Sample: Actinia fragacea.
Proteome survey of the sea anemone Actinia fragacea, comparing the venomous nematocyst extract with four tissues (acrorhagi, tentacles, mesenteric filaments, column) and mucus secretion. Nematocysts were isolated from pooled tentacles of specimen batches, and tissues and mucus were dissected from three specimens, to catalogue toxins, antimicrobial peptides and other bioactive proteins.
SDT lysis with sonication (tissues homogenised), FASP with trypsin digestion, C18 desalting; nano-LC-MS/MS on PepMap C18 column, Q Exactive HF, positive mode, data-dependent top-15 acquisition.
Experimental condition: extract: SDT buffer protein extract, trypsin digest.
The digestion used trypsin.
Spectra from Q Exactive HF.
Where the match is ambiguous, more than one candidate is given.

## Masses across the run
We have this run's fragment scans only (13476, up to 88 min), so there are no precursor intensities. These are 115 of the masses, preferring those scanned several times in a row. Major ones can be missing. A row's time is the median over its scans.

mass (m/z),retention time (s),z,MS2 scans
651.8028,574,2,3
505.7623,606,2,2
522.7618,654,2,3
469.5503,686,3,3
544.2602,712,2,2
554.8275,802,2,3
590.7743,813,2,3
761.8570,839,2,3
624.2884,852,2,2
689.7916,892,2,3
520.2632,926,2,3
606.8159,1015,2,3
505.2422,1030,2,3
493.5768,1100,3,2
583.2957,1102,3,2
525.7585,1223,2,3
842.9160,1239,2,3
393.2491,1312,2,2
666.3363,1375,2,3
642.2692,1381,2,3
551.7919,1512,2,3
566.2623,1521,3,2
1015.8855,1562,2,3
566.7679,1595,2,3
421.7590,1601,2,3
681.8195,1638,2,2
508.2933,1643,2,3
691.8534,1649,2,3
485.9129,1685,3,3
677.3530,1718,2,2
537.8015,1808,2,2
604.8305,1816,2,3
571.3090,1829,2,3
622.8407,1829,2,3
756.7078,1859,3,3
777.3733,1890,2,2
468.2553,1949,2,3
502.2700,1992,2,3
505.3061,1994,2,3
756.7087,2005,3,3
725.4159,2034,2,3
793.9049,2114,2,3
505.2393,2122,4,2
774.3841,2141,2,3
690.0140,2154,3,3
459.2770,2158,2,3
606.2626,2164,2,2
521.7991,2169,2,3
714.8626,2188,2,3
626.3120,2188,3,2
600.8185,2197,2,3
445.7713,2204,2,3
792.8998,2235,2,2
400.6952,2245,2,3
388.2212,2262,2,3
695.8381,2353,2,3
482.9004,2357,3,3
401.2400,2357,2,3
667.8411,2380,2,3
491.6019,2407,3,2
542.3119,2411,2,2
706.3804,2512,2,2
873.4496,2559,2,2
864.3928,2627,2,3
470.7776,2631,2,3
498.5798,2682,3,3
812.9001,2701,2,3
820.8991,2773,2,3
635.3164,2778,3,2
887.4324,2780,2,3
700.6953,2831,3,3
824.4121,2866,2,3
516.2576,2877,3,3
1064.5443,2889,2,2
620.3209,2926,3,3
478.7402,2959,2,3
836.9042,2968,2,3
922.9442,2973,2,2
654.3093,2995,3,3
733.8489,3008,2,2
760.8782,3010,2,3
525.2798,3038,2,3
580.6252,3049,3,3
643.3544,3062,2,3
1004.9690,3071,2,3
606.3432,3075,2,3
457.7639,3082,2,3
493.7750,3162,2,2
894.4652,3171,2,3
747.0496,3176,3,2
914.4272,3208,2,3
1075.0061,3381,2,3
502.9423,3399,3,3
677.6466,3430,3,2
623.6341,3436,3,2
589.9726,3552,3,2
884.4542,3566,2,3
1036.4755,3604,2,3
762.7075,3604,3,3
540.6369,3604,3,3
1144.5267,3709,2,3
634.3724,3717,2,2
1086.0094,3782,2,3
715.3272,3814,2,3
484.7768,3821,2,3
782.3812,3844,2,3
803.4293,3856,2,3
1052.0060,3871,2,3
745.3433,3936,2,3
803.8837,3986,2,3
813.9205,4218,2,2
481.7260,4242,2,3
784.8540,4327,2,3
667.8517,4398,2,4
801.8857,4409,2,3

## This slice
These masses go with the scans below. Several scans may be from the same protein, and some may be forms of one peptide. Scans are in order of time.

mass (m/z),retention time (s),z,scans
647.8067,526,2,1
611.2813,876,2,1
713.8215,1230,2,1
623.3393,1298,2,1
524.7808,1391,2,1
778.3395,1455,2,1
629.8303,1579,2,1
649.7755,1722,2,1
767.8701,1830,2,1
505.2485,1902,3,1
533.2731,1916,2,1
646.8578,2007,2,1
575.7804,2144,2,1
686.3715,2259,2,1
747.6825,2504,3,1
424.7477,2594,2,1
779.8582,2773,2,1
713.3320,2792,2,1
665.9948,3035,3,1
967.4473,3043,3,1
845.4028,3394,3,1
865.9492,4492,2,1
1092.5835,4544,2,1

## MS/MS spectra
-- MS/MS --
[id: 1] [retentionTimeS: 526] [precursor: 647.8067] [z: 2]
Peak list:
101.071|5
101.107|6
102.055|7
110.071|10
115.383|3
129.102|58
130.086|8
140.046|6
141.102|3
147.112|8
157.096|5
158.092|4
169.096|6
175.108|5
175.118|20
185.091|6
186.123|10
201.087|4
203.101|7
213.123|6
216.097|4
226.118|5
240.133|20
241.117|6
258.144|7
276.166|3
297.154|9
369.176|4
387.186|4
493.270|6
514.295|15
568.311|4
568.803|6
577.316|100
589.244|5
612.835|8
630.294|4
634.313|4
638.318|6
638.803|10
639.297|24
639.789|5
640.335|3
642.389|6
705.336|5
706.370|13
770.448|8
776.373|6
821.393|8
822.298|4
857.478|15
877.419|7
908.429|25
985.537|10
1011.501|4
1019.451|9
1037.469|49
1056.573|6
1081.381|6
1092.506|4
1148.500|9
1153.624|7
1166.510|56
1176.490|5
Possible sequences:
1. KEESDESTLTR - 99%
Marked peaks: 101.107: a1+ | 102.055: imm(E) | 158.092: y1-NH3+ | 175.118: y1+ | 240.133: b2-H2O+ | 241.117: b2-NH3+ | 258.144: b2+ | 276.166: y2+ | 369.176: b3-H2O+ | 387.186: b3+ | 589.244: b5+ | 638.803: p-H2O++ | 639.297: p-NH3++ | 706.370: y6+ | 821.393: y7+ | 908.429: y8+ | 1019.451: b9+ | 1037.469: y9+ | 1148.500: y10-H2O+ | 1166.510: y10+

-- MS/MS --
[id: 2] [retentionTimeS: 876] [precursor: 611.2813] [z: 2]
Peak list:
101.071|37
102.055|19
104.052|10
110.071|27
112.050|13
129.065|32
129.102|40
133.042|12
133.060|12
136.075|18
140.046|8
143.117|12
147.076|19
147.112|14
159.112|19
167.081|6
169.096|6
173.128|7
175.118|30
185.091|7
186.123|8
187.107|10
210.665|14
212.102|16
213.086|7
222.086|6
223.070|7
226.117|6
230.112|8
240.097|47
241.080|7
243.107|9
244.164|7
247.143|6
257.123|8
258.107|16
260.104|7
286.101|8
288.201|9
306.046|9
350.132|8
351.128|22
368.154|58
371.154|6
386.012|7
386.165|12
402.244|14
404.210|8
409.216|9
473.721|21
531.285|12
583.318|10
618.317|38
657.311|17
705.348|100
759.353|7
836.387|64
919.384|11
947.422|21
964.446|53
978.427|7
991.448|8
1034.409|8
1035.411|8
Possible sequences:
1. EQQMSSENIR - 99%
Marked peaks: 101.071: imm(Q) | 102.055: a1+ | 104.052: imm(M) | 175.118: y1+ | 230.112: a2+ | 240.097: b2-H2O+ | 241.080: b2-NH3+ | 257.123: internal QQ | 258.107: b2+ | 260.104: internal QM | 288.201: y2+ | 368.154: b3-H2O+ | 386.165: b3+ | 402.244: y3+ | 473.721: y8-H2O++ | 531.285: y4+ | 618.317: y5+ | 705.348: y6+ | 836.387: y7+ | 947.422: y8-NH3+ | 964.446: y8+

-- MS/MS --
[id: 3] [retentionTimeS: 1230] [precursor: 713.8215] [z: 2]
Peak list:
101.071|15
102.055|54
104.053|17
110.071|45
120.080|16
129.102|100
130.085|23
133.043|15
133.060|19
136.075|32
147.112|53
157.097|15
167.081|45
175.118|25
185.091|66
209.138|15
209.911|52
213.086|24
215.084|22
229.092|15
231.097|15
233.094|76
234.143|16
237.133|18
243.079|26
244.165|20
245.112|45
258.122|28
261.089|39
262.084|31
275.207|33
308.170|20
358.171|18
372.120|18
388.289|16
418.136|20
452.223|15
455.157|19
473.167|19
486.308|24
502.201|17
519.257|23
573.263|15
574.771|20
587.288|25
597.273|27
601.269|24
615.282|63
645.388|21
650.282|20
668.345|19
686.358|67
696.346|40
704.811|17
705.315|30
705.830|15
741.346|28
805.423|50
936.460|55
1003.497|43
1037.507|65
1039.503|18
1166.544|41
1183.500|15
Possible sequences:
1. EMETMC[Carbamidomethyl]EQLKK - 99%
Marked peaks: 101.071: imm(Q) | 102.055: a1+ | 104.053: imm(M) | 129.102: y1-H2O+ | 130.085: y1-NH3+ | 133.043: imm(C(cam)) | 147.112: y1+ | 233.094: a2+ | 243.079: b2-H2O+ | 261.089: b2+ | 275.207: y2+ | 372.120: b3-H2O+ | 388.289: y3+ | 418.136: internal C[Carbamidomethyl]EQ | 473.167: b4-H2O+ | 519.257: y8++ | 574.771: y9-H2O++ | 645.388: y5+ | 704.811: p-H2O++ | 805.423: y6+ | 936.460: y7+ | 1037.507: y8+ | 1166.544: y9+

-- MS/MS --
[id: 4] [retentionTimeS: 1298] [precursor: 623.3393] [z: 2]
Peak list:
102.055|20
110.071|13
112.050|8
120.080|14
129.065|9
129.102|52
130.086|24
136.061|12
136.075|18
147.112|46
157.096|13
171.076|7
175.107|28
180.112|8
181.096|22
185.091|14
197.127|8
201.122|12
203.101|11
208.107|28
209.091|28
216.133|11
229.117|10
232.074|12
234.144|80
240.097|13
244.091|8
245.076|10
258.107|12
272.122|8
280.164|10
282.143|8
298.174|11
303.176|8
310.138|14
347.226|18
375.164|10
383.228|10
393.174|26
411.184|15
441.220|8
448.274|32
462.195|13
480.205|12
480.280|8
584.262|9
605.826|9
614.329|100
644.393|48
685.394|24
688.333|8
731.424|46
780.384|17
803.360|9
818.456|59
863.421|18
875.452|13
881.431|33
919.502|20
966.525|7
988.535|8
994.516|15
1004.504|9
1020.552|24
Possible sequences:
1. QPTTSSPVTISK - 99%
Marked peaks: 129.102: y1-H2O+ | 130.086: y1-NH3+ | 147.112: y1+ | 157.096: internal SP-CO | 175.107: internal TT-CO | 185.091: internal SP | 197.127: internal PV | 201.122: internal VT | 203.101: internal TT | 208.107: b2-H2O+ | 209.091: b2-NH3+ | 216.133: y2-H2O+ | 234.144: y2+ | 272.122: internal SSP | 280.164: internal PVT-H2O | 298.174: internal PVT | 310.138: b3-NH3+ | 347.226: y3+ | 411.184: b4-NH3+ | 448.274: y4+ | 584.262: b6-H2O+ | 614.329: p-H2O++ | 644.393: y6+ | 731.424: y7+ | 780.384: b8-H2O+ | 818.456: y8+ | 881.431: b9-H2O+ | 919.502: y9+ | 994.516: b10-H2O+ | 1020.552: y10+

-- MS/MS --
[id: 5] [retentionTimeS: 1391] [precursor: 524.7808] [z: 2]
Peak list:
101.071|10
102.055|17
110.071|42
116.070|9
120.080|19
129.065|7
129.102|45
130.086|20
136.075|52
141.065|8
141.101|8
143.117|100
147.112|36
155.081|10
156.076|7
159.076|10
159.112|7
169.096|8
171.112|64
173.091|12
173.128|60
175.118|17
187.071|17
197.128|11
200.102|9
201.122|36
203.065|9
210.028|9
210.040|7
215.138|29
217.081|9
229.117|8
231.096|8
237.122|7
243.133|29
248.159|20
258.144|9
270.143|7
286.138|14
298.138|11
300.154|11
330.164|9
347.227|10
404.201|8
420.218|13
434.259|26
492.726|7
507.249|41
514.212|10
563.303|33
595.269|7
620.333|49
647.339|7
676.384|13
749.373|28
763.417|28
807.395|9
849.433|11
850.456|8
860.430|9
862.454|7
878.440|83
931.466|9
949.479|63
Possible sequences:
1. VADSIESVTK - 99%
Marked peaks: 102.055: imm(E) | 129.102: y1-H2O+ | 130.086: y1-NH3+ | 143.117: a2+ | 147.112: y1+ | 159.076: internal AD-CO | 171.112: b2+ | 173.128: internal SI-CO | 187.071: internal AD | 201.122: internal SI | 203.065: internal DS | 215.138: internal IE-CO | 217.081: internal ES | 243.133: internal IE | 248.159: y2+ | 258.144: a3+ | 286.138: b3+ | 330.164: internal SIE | 347.227: y3+ | 434.259: y4+ | 563.303: y5+ | 676.384: y6+ | 763.417: y7+ | 860.430: y8-H2O+ | 878.440: y8+ | 931.466: y9-H2O+ | 949.479: y9+

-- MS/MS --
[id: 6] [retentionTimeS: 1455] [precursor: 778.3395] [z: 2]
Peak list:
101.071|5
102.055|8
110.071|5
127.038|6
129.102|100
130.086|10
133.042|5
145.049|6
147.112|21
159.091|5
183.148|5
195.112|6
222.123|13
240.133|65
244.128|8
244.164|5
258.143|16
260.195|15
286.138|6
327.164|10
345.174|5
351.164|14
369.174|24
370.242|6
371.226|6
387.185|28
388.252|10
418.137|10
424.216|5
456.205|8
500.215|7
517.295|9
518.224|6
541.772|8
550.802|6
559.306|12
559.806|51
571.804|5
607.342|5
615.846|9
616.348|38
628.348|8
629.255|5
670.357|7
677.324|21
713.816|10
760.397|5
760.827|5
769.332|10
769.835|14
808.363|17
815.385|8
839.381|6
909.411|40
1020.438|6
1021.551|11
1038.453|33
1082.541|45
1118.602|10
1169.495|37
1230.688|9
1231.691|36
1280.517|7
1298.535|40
Possible sequences:
1. EKEMETMC[Carbamidomethyl]EQLK - 90%
Marked peaks: 101.071: imm(Q) | 102.055: a1+ | 129.102: y1-H2O+ | 130.086: y1-NH3+ | 133.042: imm(C(cam)) | 147.112: y1+ | 240.133: b2-H2O+ | 258.143: b2+ | 260.195: y2+ | 369.174: b3-H2O+ | 370.242: y3-H2O+ | 371.226: y3-NH3+ | 387.185: b3+ | 388.252: y3+ | 418.137: internal C[Carbamidomethyl]EQ | 500.215: b4-H2O+ | 517.295: y4+ | 518.224: b4+ | 629.255: b5-H2O+ | 677.324: y5+ | 713.816: y11++ | 769.332: p-H2O++ | 769.835: p-H2O++ M+1 | 808.363: y6+ | 909.411: y7+ | 1020.438: y8-H2O+ | 1038.453: y8+ | 1169.495: y9+ | 1280.517: y10-H2O+ | 1298.535: y10+
Apparently also in the isolation window: SGVTEPAVNAEQEPK/2 at m/z 778.38, with 244.128: b3+ | 244.164: y2+ | 345.174: b4+ | 815.385: y7+ | 1082.541: y10+

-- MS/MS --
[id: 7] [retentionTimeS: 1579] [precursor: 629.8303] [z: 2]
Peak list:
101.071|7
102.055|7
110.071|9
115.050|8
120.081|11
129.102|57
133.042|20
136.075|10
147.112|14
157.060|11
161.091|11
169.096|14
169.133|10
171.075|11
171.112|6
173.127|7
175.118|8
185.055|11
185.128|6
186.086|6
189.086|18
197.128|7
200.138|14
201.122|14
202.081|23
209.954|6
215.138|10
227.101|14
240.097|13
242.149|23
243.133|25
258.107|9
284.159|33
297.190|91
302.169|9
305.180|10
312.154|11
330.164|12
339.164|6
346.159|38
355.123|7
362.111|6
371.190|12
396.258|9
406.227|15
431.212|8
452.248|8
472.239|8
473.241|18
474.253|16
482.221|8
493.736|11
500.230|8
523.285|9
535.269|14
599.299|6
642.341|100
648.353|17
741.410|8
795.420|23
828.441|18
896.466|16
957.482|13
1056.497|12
Possible sequences:
1. TSLESVPAKPET - 99%
Marked peaks: 102.055: y1-H2O+ | 161.091: a2+ | 171.075: b2-H2O+ | 189.086: b2+ | 284.159: b3-H2O+ | 297.190: internal PAK | 302.169: b3+ | 312.154: internal SLE-H2O | 330.164: internal SLE | 346.159: y3+ | 396.258: internal VPAK | 431.212: b4+ | 474.253: y4+ | 500.230: b5-H2O+ | 523.285: internal PAKPE | 599.299: b6-H2O+ | 642.341: y6+ | 741.410: y7+ | 828.441: y8+ | 896.466: b9-NH3+ | 957.482: y9+

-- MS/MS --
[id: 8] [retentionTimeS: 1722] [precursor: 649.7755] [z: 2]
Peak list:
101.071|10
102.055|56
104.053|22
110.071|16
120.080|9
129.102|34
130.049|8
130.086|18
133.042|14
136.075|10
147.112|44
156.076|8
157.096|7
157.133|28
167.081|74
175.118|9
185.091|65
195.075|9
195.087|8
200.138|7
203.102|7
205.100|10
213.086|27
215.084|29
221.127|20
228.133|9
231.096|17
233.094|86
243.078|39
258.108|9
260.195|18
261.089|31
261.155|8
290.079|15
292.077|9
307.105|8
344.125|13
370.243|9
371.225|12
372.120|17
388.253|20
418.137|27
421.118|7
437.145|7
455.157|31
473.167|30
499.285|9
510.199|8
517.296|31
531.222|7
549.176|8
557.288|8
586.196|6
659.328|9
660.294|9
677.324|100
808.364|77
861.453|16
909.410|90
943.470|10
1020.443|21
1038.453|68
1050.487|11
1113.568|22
Relative to scan 3, this peptide measures about 128.09 Da lighter. Shared peaks include scan 3's b2+ and y1+. Shifted by that mass: that scan's y3+ to 260.195 (y2+ here), y5+ to 517.296 (y4+ here), y6+ to 677.324 (y5+ here), y7+ to 808.364 (y6+ here), y8+ to 909.410 (y7+ here).
Possible sequences:
1. EMETMC[Carbamidomethyl]EQLK - 99%
Marked peaks: 101.071: imm(Q) | 102.055: a1+ | 104.053: imm(M) | 129.102: y1-H2O+ | 130.086: y1-NH3+ | 133.042: imm(C(cam)) | 147.112: y1+ | 203.102: internal ET-CO | 213.086: internal ET-H2O | 231.096: internal ET | 233.094: a2+ | 243.078: b2-H2O+ | 258.108: internal EQ | 260.195: y2+ | 261.089: b2+ | 290.079: internal C[Carbamidomethyl]E | 292.077: internal MC[Carbamidomethyl] | 370.243: y3-H2O+ | 371.225: y3-NH3+ | 372.120: b3-H2O+ | 388.253: y3+ | 418.137: internal C[Carbamidomethyl]EQ | 421.118: internal MC[Carbamidomethyl]E | 473.167: b4-H2O+ | 499.285: y4-H2O+ | 517.296: y4+ | 531.222: internal C[Carbamidomethyl]EQL | 549.176: internal MC[Carbamidomethyl]EQ | 660.294: y5-NH3+ | 677.324: y5+ | 808.364: y6+ | 909.410: y7+ | 1020.443: y8-H2O+ | 1038.453: y8+

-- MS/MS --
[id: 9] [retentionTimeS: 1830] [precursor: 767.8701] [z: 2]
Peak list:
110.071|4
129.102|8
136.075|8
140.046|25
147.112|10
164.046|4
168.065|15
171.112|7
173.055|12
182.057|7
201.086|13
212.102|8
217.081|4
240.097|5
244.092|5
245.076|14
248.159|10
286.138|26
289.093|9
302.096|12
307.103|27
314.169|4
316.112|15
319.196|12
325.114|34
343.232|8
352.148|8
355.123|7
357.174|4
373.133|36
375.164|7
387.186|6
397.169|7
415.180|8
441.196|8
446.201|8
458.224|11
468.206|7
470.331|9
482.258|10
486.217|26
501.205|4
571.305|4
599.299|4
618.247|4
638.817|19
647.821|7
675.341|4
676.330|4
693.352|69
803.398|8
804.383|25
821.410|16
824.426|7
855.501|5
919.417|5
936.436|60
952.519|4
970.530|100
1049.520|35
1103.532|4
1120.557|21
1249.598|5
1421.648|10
Possible sequences:
1. IGDEAIDQPNYATK - 99%
Marked peaks: 129.102: y1-H2O+ | 136.075: imm(Y) | 147.112: y1+ | 171.112: b2+ | 173.055: internal GD | 201.086: internal EA | 212.102: internal PN | 217.081: internal DE-CO | 244.092: internal DQ | 245.076: internal DE | 248.159: y2+ | 286.138: b3+ | 302.096: internal GDE | 314.169: internal EAI | 316.112: internal DEA | 319.196: y3+ | 357.174: internal IDQ | 373.133: internal GDEA | 375.164: internal PNY | 387.186: a4+ | 397.169: b4-H2O+ | 415.180: b4+ | 446.201: internal PNYA | 458.224: a5+ | 468.206: b5-H2O+ | 482.258: y4+ | 486.217: b5+ | 571.305: a6+ | 599.299: b6+ | 675.341: y6-H2O+ | 676.330: y6-NH3+ | 693.352: y6+ | 803.398: y7-H2O+ | 804.383: y7-NH3+ | 821.410: y7+ | 919.417: y8-NH3+ | 936.436: y8+ | 1049.520: y9+ | 1103.532: y10-NH3+ | 1120.557: y10+ | 1249.598: y11+ | 1421.648: y13+

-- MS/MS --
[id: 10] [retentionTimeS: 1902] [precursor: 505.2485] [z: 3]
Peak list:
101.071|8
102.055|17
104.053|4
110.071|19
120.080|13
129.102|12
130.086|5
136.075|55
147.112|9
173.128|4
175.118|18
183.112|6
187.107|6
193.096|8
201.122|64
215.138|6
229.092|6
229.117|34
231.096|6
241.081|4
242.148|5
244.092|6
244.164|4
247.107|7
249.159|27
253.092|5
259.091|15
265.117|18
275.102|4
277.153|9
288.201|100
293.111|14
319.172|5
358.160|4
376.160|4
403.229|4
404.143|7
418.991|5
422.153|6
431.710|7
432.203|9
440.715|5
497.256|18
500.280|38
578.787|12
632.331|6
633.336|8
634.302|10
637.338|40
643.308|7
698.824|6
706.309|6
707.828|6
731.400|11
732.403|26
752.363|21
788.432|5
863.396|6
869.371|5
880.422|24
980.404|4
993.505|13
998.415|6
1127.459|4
Possible sequences:
1. VEEYLQDHPDLR - 99%
Marked peaks: 101.071: imm(Q) | 102.055: imm(E) | 110.071: imm(H) | 136.075: imm(Y) | 175.118: y1+ | 201.122: a2+ | 229.117: b2+ | 231.096: internal EE-CO | 241.081: internal EE-H2O | 242.148: internal LQ | 244.092: internal QD | 249.159: internal YL-CO | 253.092: internal DH | 259.091: internal EE | 265.117: internal EY-CO | 275.102: internal EY-H2O | 277.153: internal YL | 288.201: y2+ | 293.111: internal EY | 319.172: y5++ | 358.160: b3+ | 403.229: y3+ | 404.143: internal EEY-H2O | 422.153: internal EEY | 431.710: y7-H2O++ | 432.203: y7-NH3++ | 440.715: y7++ | 497.256: y8++ | 500.280: y4+ | 578.787: y9++ | 634.302: b5+ | 637.338: y5+ | 643.308: y10++ | 698.824: y11-H2O++ | 707.828: y11++ | 752.363: y6+ | 863.396: y7-NH3+ | 880.422: y7+ | 993.505: y8+

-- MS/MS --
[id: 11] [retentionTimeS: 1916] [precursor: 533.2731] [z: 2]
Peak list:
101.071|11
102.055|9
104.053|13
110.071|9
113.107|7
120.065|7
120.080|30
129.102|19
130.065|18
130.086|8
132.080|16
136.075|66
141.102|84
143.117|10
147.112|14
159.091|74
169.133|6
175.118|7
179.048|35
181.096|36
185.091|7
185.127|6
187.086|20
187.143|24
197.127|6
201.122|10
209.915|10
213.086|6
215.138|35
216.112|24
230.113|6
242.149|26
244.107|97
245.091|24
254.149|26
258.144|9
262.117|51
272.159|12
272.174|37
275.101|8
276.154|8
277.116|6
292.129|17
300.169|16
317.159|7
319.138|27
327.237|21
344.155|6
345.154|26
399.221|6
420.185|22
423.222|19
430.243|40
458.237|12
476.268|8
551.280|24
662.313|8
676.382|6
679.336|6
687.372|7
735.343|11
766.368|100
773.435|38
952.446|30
Possible sequences:
1. IWSQGAFEK - 99%
Marked peaks: 101.071: imm(Q) | 102.055: imm(E) | 120.080: imm(F) | 129.102: y1-H2O+ | 130.086: y1-NH3+ | 147.112: y1+ | 159.091: imm(W) | 258.144: y2-H2O+ | 272.174: a2+ | 276.154: y2+ | 300.169: b2+ | 344.155: internal SQGA | 423.222: y3+ | 551.280: y5+ | 662.313: y6-NH3+ | 679.336: y6+ | 766.368: y7+ | 952.446: y8+

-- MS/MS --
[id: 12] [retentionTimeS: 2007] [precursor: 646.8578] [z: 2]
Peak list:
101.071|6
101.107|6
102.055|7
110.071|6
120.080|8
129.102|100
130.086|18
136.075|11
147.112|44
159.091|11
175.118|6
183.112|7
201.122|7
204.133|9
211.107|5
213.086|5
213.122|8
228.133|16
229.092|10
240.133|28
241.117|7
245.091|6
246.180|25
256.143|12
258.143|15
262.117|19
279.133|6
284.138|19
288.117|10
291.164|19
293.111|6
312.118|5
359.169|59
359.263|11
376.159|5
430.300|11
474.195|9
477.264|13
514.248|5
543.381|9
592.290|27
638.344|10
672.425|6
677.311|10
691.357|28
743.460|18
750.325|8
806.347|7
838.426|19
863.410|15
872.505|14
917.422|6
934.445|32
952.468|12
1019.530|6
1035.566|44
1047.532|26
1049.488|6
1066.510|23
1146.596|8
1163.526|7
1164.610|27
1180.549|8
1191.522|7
Possible sequences:
1. KEYEAELALVK - 99%
Marked peaks: 101.107: a1+ | 102.055: imm(E) | 129.102: y1-H2O+ | 130.086: y1-NH3+ | 136.075: imm(Y) | 147.112: y1+ | 240.133: b2-H2O+ | 241.117: b2-NH3+ | 246.180: y2+ | 258.143: b2+ | 293.111: internal EY | 359.263: y3+ | 430.300: y4+ | 543.381: y5+ | 638.344: p-NH3++ | 672.425: y6+ | 743.460: y7+ | 750.325: b6+ | 863.410: b7+ | 872.505: y8+ | 917.422: b8-NH3+ | 934.445: b8+ | 1019.530: a9+ | 1035.566: y9+ | 1047.532: b9+ | 1146.596: b10+ | 1164.610: y10+

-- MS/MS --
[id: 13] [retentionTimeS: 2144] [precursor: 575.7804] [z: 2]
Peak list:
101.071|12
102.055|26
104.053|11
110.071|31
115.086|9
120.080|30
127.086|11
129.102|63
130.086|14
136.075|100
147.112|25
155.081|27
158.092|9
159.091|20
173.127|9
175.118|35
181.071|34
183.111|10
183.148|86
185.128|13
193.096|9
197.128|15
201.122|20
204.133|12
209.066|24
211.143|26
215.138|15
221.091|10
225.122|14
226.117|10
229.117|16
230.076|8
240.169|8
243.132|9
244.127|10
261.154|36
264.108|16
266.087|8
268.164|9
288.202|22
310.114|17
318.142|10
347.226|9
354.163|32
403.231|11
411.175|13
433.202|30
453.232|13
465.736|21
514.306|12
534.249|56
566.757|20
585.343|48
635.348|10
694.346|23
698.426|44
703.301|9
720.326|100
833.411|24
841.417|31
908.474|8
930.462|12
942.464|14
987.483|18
Possible sequences:
1. YGPIWTGDNK - 99%
Marked peaks: 129.102: y1-H2O+ | 130.086: y1-NH3+ | 136.075: imm(Y) | 147.112: y1+ | 159.091: imm(W) | 193.096: a2+ | 221.091: b2+ | 244.127: y2-NH3+ | 261.154: y2+ | 268.164: internal GPI | 318.142: b3+ | 433.202: y4+ | 465.736: y8++ | 534.249: y5+ | 703.301: y6-NH3+ | 720.326: y6+ | 833.411: y7+ | 930.462: y8+ | 987.483: y9+

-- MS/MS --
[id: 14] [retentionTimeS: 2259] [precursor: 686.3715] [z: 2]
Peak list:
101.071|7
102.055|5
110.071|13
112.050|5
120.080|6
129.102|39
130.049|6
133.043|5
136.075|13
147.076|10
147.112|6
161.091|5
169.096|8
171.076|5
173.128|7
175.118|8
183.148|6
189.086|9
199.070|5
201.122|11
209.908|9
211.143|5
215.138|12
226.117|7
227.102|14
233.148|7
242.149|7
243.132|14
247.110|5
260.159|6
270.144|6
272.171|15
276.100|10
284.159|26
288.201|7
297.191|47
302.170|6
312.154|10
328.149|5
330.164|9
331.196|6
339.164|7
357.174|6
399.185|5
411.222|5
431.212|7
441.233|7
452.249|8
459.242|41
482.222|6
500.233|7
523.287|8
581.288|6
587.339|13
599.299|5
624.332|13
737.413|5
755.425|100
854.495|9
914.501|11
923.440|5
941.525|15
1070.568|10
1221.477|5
Against scan 7, this peptide measures about 113.08 Da heavier. Recurring here: that scan's b2+, b3+ and b4+. Shifted by that mass: that scan's y3+ to 459.242 (y4+ here), y4+ to 587.339 (y5+ here), y6+ to 755.425 (y7+ here), y7+ to 854.495 (y8+ here), y8+ to 941.525 (y9+ here).
Possible sequences:
1. TSLESVPAKPETI - 99%
Marked peaks: 102.055: imm(E) | 161.091: a2+ | 169.096: internal PA | 171.076: b2-H2O+ | 173.128: internal SL-CO | 189.086: b2+ | 201.122: internal SL | 215.138: y2-H2O+ | 227.102: internal PE | 233.148: y2+ | 243.132: internal LE | 284.159: b3-H2O+ | 297.191: internal PAK | 302.170: b3+ | 312.154: internal SLE-H2O | 328.149: internal PET | 330.164: internal SLE | 431.212: b4+ | 441.233: y4-H2O+ | 459.242: y4+ | 500.233: b5-H2O+ | 523.287: internal PAKPE | 587.339: y5+ | 599.299: b6-H2O+ | 624.332: internal PAKPET | 737.413: y7-H2O+ | 755.425: y7+ | 854.495: y8+ | 941.525: y9+ | 1070.568: y10+

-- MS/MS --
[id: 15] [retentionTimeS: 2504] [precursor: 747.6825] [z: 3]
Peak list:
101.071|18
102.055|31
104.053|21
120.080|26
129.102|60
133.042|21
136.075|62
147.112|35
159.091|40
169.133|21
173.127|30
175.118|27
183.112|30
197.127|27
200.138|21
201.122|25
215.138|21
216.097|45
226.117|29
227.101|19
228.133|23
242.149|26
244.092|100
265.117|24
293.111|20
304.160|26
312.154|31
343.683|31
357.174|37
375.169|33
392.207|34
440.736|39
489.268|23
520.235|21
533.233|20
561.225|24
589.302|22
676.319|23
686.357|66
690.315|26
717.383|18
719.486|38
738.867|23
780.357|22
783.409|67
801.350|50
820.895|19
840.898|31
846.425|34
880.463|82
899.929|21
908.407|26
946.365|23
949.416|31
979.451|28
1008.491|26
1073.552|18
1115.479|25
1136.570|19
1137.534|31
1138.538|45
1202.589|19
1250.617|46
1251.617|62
Possible sequences:
1. GGPEGYPGPSYGNQPPPPYPGR - 90%
Marked peaks: 101.071: imm(Q) | 102.055: imm(E) | 136.075: imm(Y) | 175.118: y1+ | 343.683: y6++ | 392.207: y7++ | 440.736: y8++ | 533.233: a6+ | 561.225: b6+ | 589.302: y5+ | 686.357: y6+ | 783.409: y7+ | 840.898: y16++ | 880.463: y8+

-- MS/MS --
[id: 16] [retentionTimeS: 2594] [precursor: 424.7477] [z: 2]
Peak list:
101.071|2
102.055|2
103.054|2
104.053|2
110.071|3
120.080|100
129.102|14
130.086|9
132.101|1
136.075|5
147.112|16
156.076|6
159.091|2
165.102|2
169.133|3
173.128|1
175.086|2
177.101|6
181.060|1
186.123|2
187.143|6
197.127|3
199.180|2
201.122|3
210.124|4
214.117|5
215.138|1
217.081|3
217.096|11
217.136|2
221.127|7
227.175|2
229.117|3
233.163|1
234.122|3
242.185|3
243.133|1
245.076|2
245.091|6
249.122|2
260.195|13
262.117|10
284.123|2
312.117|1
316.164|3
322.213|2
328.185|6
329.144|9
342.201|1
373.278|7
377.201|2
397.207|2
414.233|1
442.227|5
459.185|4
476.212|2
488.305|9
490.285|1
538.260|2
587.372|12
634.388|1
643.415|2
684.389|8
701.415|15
Possible sequences:
1. FNVDIIK - 99%
Marked peaks: 120.080: imm(F) | 129.102: y1-H2O+ | 130.086: y1-NH3+ | 147.112: y1+ | 186.123: internal NV-CO | 199.180: internal II-CO | 201.122: internal DI-CO | 214.117: internal NV | 227.175: internal II | 229.117: internal DI | 234.122: a2+ | 242.185: y2-H2O+ | 245.091: b2-NH3+ | 260.195: y2+ | 262.117: b2+ | 328.185: internal VDI | 329.144: internal NVD | 342.201: internal DII | 373.278: y3+ | 442.227: internal NVDI | 459.185: b4-NH3+ | 476.212: b4+ | 488.305: y4+ | 587.372: y5+ | 684.389: y6-NH3+ | 701.415: y6+

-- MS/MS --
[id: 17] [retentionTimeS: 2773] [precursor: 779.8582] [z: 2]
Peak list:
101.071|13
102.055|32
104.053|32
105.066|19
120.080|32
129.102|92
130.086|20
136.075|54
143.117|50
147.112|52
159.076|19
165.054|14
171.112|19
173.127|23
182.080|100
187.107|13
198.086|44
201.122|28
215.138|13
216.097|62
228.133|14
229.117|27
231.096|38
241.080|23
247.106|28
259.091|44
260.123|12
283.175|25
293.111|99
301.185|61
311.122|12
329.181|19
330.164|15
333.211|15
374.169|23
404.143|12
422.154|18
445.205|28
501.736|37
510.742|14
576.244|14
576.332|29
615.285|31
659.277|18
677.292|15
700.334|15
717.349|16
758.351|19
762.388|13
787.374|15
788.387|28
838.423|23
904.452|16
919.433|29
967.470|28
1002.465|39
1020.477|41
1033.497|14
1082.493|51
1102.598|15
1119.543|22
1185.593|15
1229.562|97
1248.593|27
Possible sequences:
1. SQKPFEAMTVEEY - 99%
Marked peaks: 101.071: imm(Q) | 102.055: imm(E) | 104.053: imm(M) | 120.080: imm(F) | 136.075: imm(Y) | 182.080: y1+ | 198.086: b2-H2O+ | 216.097: b2+ | 293.111: y2-H2O+ | 311.122: y2+ | 330.164: internal TVE | 374.169: internal PFE | 422.154: y3-H2O+ | 445.205: internal PFEA | 501.736: b9-H2O++ | 510.742: b9++ | 576.244: internal PFEAM | 677.292: internal PFEAMT | 700.334: b6-NH3+ | 717.349: b6+ | 788.387: b7+ | 919.433: b8+ | 1002.465: b9-H2O+ | 1020.477: b9+ | 1119.543: b10+ | 1248.593: b11+

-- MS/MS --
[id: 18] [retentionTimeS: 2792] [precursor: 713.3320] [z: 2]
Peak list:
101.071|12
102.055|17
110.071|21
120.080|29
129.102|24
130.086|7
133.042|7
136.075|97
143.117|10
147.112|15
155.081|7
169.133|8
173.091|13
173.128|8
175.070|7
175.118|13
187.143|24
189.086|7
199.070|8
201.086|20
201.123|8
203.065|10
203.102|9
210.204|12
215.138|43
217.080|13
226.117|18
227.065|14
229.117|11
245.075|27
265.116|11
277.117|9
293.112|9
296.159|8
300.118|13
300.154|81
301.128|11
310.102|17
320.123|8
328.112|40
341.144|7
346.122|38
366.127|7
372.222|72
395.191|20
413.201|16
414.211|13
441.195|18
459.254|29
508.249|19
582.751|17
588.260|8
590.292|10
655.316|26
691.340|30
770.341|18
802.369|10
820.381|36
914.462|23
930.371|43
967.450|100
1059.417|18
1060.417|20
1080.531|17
Possible sequences:
1. EDTIFETMSPQK - 99%
Marked peaks: 101.071: imm(Q) | 102.055: a1+ | 120.080: imm(F) | 129.102: y1-H2O+ | 130.086: y1-NH3+ | 147.112: y1+ | 217.080: a2+ | 227.065: b2-H2O+ | 245.075: b2+ | 320.123: internal TMS | 328.112: b3-H2O+ | 346.122: b3+ | 372.222: y3+ | 441.195: b4-H2O+ | 459.254: y4+ | 588.260: b5-H2O+ | 590.292: y5+ | 691.340: y6+ | 802.369: y7-H2O+ | 820.381: y7+ | 967.450: y8+ | 1080.531: y9+
Apparently also in the isolation window: SDYEC[Carbamidomethyl]DFGFER/2 at m/z 712.77, with 175.118: y1+ | 203.065: b2+ | 366.127: b3+ | 508.249: y4+ | 655.316: y5+ | 770.341: y6+ | 930.371: y7+ | 1059.417: y8+

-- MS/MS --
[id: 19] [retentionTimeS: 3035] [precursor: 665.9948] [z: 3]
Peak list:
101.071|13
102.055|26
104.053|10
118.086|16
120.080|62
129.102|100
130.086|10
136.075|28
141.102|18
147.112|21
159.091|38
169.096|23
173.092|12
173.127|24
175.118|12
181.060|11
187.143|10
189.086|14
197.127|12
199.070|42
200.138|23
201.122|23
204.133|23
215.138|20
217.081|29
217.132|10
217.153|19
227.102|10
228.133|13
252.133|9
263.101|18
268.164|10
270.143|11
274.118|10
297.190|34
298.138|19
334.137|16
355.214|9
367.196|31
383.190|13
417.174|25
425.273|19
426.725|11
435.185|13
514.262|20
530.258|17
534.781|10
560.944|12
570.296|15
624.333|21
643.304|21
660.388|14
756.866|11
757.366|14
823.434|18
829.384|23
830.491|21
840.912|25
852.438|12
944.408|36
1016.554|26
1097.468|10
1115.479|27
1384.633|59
Possible sequences:
1. ESVPAKPETIDWEFYGK - 99%
Marked peaks: 102.055: a1+ | 120.080: imm(F) | 129.102: y1-H2O+ | 130.086: y1-NH3+ | 136.075: imm(Y) | 141.102: internal PA-CO | 147.112: y1+ | 159.091: imm(W) | 169.096: internal PA | 187.143: internal TI-CO | 189.086: a2+ | 197.127: internal VP | 199.070: b2-H2O+ | 200.138: internal AK | 204.133: y2+ | 215.138: internal TI | 217.081: b2+ | 227.102: internal PE | 268.164: internal VPA | 297.190: internal PAK | 298.138: b3-H2O+ | 367.196: y3+ | 514.262: y4+ | 560.944: y14+++ | 624.333: internal PAKPET | 643.304: y5+ | 756.866: y12++ | 757.366: y12++ M+1 | 829.384: y6+ | 840.912: y14++ | 944.408: y7+ | 1384.633: y11+

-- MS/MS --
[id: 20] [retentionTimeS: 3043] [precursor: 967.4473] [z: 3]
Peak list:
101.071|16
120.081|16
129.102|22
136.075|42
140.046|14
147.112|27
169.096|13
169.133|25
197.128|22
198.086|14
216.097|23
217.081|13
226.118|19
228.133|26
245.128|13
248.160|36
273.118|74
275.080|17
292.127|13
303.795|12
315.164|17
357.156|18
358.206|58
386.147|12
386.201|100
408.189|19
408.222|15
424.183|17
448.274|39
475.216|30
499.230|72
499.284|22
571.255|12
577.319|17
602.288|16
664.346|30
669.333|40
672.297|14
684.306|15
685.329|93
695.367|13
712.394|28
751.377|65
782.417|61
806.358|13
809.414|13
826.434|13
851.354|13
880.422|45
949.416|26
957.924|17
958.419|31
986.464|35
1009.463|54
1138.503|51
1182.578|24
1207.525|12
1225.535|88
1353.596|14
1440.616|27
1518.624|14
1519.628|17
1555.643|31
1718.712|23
Possible sequences:
1. ASNIINVNC[Carbamidomethyl]PVYDSQSEEESSESLTK - 99%
Marked peaks: 101.071: imm(Q) | 129.102: y1-H2O+ | 136.075: imm(Y) | 147.112: y1+ | 169.133: internal PV-CO | 197.128: internal PV | 198.086: internal SQ-H2O | 216.097: internal SQ | 217.081: internal SE | 228.133: internal NI | 248.160: y2+ | 273.118: b3+ | 275.080: internal NC[Carbamidomethyl] | 315.164: internal SNI | 357.156: internal C[Carbamidomethyl]PV | 358.206: a4+ | 386.201: b4+ | 448.274: y4+ | 475.216: internal PVYD | 499.284: b5+ | 577.319: y5+ | 664.346: y6+ | 695.367: b7-NH3+ | 712.394: b7+ | 751.377: y7+ | 809.414: b8-NH3+ | 826.434: b8+ | 851.354: y15-NH3++ | 880.422: y8+ | 949.416: y17-NH3++ | 957.924: y17++ | 958.419: y17++ M+1 | 986.464: b9+ | 1009.463: y9+ | 1138.503: y10+ | 1182.578: b11+ | 1207.525: y11-H2O+ | 1225.535: y11+ | 1353.596: y12+ | 1440.616: y13+ | 1555.643: y14+ | 1718.712: y15+

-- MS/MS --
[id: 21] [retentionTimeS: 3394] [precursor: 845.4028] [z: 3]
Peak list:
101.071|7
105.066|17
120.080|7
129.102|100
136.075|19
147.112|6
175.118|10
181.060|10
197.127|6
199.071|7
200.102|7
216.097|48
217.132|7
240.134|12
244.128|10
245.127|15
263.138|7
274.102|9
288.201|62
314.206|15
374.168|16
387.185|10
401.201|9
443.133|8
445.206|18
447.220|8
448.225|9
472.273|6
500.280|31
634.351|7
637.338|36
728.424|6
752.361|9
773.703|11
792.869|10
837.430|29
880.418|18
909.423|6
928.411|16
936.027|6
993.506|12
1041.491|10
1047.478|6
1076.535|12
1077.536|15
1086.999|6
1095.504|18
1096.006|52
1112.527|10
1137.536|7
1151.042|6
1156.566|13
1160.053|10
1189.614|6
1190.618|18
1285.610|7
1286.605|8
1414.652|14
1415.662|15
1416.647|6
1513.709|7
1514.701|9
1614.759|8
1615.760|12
Possible sequences: unknown

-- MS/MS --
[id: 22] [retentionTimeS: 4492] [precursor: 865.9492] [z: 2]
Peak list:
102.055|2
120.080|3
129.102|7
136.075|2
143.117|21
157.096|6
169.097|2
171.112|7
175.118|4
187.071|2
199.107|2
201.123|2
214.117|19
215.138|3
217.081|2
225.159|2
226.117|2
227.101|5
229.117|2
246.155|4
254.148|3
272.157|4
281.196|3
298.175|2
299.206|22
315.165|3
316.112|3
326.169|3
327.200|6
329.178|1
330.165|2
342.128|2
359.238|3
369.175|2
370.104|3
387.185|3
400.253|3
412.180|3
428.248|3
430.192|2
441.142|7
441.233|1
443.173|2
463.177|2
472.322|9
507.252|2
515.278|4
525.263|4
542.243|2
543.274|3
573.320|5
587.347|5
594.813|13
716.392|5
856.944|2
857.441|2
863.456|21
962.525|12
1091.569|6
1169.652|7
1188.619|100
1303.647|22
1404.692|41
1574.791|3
Possible sequences:
1. GVGITDPEVFEDLLAR - 99%
Marked peaks: 102.055: imm(E) | 120.080: imm(F) | 129.102: a2+ | 143.117: internal GI-CO | 157.096: b2+ | 171.112: internal GI | 175.118: y1+ | 199.107: internal PE-CO | 201.123: internal EV-CO | 214.117: b3+ | 215.138: internal IT | 217.081: internal TD | 227.101: internal PE | 229.117: internal EV | 246.155: y2+ | 254.148: internal GIT-H2O | 272.157: internal GIT | 299.206: a4+ | 326.169: internal PEV | 327.200: b4+ | 330.165: internal ITD | 342.128: internal DPE | 359.238: y3+ | 387.185: internal GITD | 400.253: a5+ | 428.248: b5+ | 443.173: internal TDPE | 472.322: y4+ | 515.278: a6+ | 525.263: b6-H2O+ | 543.274: b6+ | 587.347: y5+ | 594.813: y10++ | 716.392: y6+ | 856.944: p-H2O++ | 857.441: p-NH3++ | 863.456: y7+ | 962.525: y8+ | 1091.569: y9+ | 1188.619: y10+ | 1303.647: y11+ | 1404.692: y12+ | 1574.791: y14+

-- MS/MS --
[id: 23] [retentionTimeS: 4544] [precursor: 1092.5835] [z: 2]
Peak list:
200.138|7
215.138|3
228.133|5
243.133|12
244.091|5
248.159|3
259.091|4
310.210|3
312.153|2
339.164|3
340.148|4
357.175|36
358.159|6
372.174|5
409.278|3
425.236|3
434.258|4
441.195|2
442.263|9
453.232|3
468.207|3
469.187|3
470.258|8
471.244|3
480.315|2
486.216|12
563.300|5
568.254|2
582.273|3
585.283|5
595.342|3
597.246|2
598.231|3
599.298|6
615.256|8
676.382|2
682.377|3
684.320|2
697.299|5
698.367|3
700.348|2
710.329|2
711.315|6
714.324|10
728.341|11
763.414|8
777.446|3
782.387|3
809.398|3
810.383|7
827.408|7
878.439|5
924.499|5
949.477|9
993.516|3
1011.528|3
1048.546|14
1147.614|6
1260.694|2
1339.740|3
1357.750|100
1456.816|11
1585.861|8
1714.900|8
Relative to scan 5, this peptide measures about 1135.61 Da heavier. Shared peaks include scan 5's y2+, y4+, y5+, y6+, y7+, y8+ and y9+.
Possible sequences:
1. IENIEEVPLVVADSIESVTK - 99%
Marked peaks: 200.138: internal NI-CO | 215.138: a2+ | 228.133: internal NI | 243.133: b2+ | 244.091: internal EN | 248.159: y2+ | 259.091: internal EE | 310.210: internal VPL | 339.164: b3-H2O+ | 340.148: b3-NH3+ | 357.175: b3+ | 358.159: internal EEV | 372.174: internal IEE | 409.278: internal VPLV | 434.258: y4+ | 442.263: a4+ | 453.232: b4-NH3+ | 470.258: b4+ | 471.244: internal IEEV | 480.315: internal PLVVA | 486.216: internal ENIE | 563.300: y5+ | 582.273: b5-NH3+ | 595.342: internal PLVVAD | 599.298: b5+ | 676.382: y6+ | 700.348: a6+ | 710.329: b6-H2O+ | 711.315: b6-NH3+ | 728.341: b6+ | 763.414: y7+ | 809.398: b7-H2O+ | 810.383: b7-NH3+ | 827.408: b7+ | 878.439: y8+ | 949.477: y9+ | 1048.546: y10+ | 1147.614: y11+ | 1260.694: y12+ | 1339.740: y13-H2O+ | 1357.750: y13+ | 1456.816: y14+ | 1585.861: y15+ | 1714.900: y16+

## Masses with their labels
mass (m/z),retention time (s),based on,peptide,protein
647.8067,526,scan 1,KEESDESTLTR,RNA-binding protein 25-like isoform X1 (A0A6P8J6Q8)
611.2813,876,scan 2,EQQMSSENIR,Trichohyalin-like isoform X1 (A0A6P8IMB6)
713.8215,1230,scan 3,EMETMC[Carbamidomethyl]EQLKK,"ATP synthase subunit d, mitochondrial (A0A6P8ILQ7)"
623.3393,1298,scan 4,QPTTSSPVTISK,Protein PRRC1-like (A0A6P8HYT2)
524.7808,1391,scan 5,VADSIESVTK,60S ribosomal protein L4-like (A0A6P8IGA8)
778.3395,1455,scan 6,EKEMETMC[Carbamidomethyl]EQLK,"ATP synthase subunit d, mitochondrial (A0A6P8ILQ7)"
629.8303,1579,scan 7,TSLESVPAKPET,"ATP synthase subunit d, mitochondrial (A0A6P8ILQ7)"
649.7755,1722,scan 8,EMETMC[Carbamidomethyl]EQLK,"ATP synthase subunit d, mitochondrial (A0A6P8ILQ7)"
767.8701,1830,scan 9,IGDEAIDQPNYATK,Actin-related protein 3 (A0A6P8J1Y2)
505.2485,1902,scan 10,VEEYLQDHPDLR,"ATP synthase subunit d, mitochondrial (A0A6P8ILQ7)"
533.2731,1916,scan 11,IWSQGAFEK,60S ribosomal protein L4-like (A0A6P8IGA8)
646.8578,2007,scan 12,KEYEAELALVK,"ATP synthase subunit d, mitochondrial (A0A6P8ILQ7)"
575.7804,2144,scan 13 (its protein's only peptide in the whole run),YGPIWTGDNK,Neutral alpha-glucosidase AB (A0A6P8HGI2) (rests on one peptide)
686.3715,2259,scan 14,TSLESVPAKPETI,"ATP synthase subunit d, mitochondrial (A0A6P8ILQ7)"
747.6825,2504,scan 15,GGPEGYPGPSYGNQPPPPYPGR,ADAM10 endopeptidase (A0A6P8J5X0)
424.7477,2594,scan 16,FNVDIIK,"Complement component 1 Q subcomponent-binding protein, mitochondrial-like (A0A6P8H4V5)"
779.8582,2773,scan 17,SQKPFEAMTVEEY,"ATP synthase subunit d, mitochondrial (A0A6P8ILQ7)"
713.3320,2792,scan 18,EDTIFETMSPQK,RNA-binding protein 25-like isoform X1 (A0A6P8J6Q8)
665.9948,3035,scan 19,ESVPAKPETIDWEFYGK,"ATP synthase subunit d, mitochondrial (A0A6P8ILQ7)"
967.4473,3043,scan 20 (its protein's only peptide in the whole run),ASNIINVNC[Carbamidomethyl]PVYDSQSEEESSESLTK,Core histone macro-H2A.1-like (A0A6P8HPR2) (rests on one peptide)
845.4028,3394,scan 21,unassigned,-
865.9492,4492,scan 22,GVGITDPEVFEDLLAR,"Dynein heavy chain 10, axonemal-like (A0A6P8IU36)"
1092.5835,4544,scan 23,IENIEEVPLVVADSIESVTK,60S ribosomal protein L4-like (A0A6P8IGA8)

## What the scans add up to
- Scans 1 and 18: 2 peptides of RNA-binding protein 25-like isoform X1 (LOC116309075, A0A6P8J6Q8, Actinia tenebrosa). These scans cover residues 69-79 and 188-199 of its 441 residues.
- Scans 3, 6, 7, 8, 10, 12, 14, 17 and 19: 9 peptides of ATP synthase subunit d, mitochondrial (LOC116302693, A0A6P8ILQ7, Actinia tenebrosa). These scans cover residues 40-59, 94-106 and 113-144 of its 157 residues.
- Scans 5, 11 and 23: 3 peptides of 60S ribosomal protein L4-like (LOC116300912, A0A6P8IGA8, Actinia tenebrosa). These scans cover residues 142-161 and 249-257 of its 359 residues.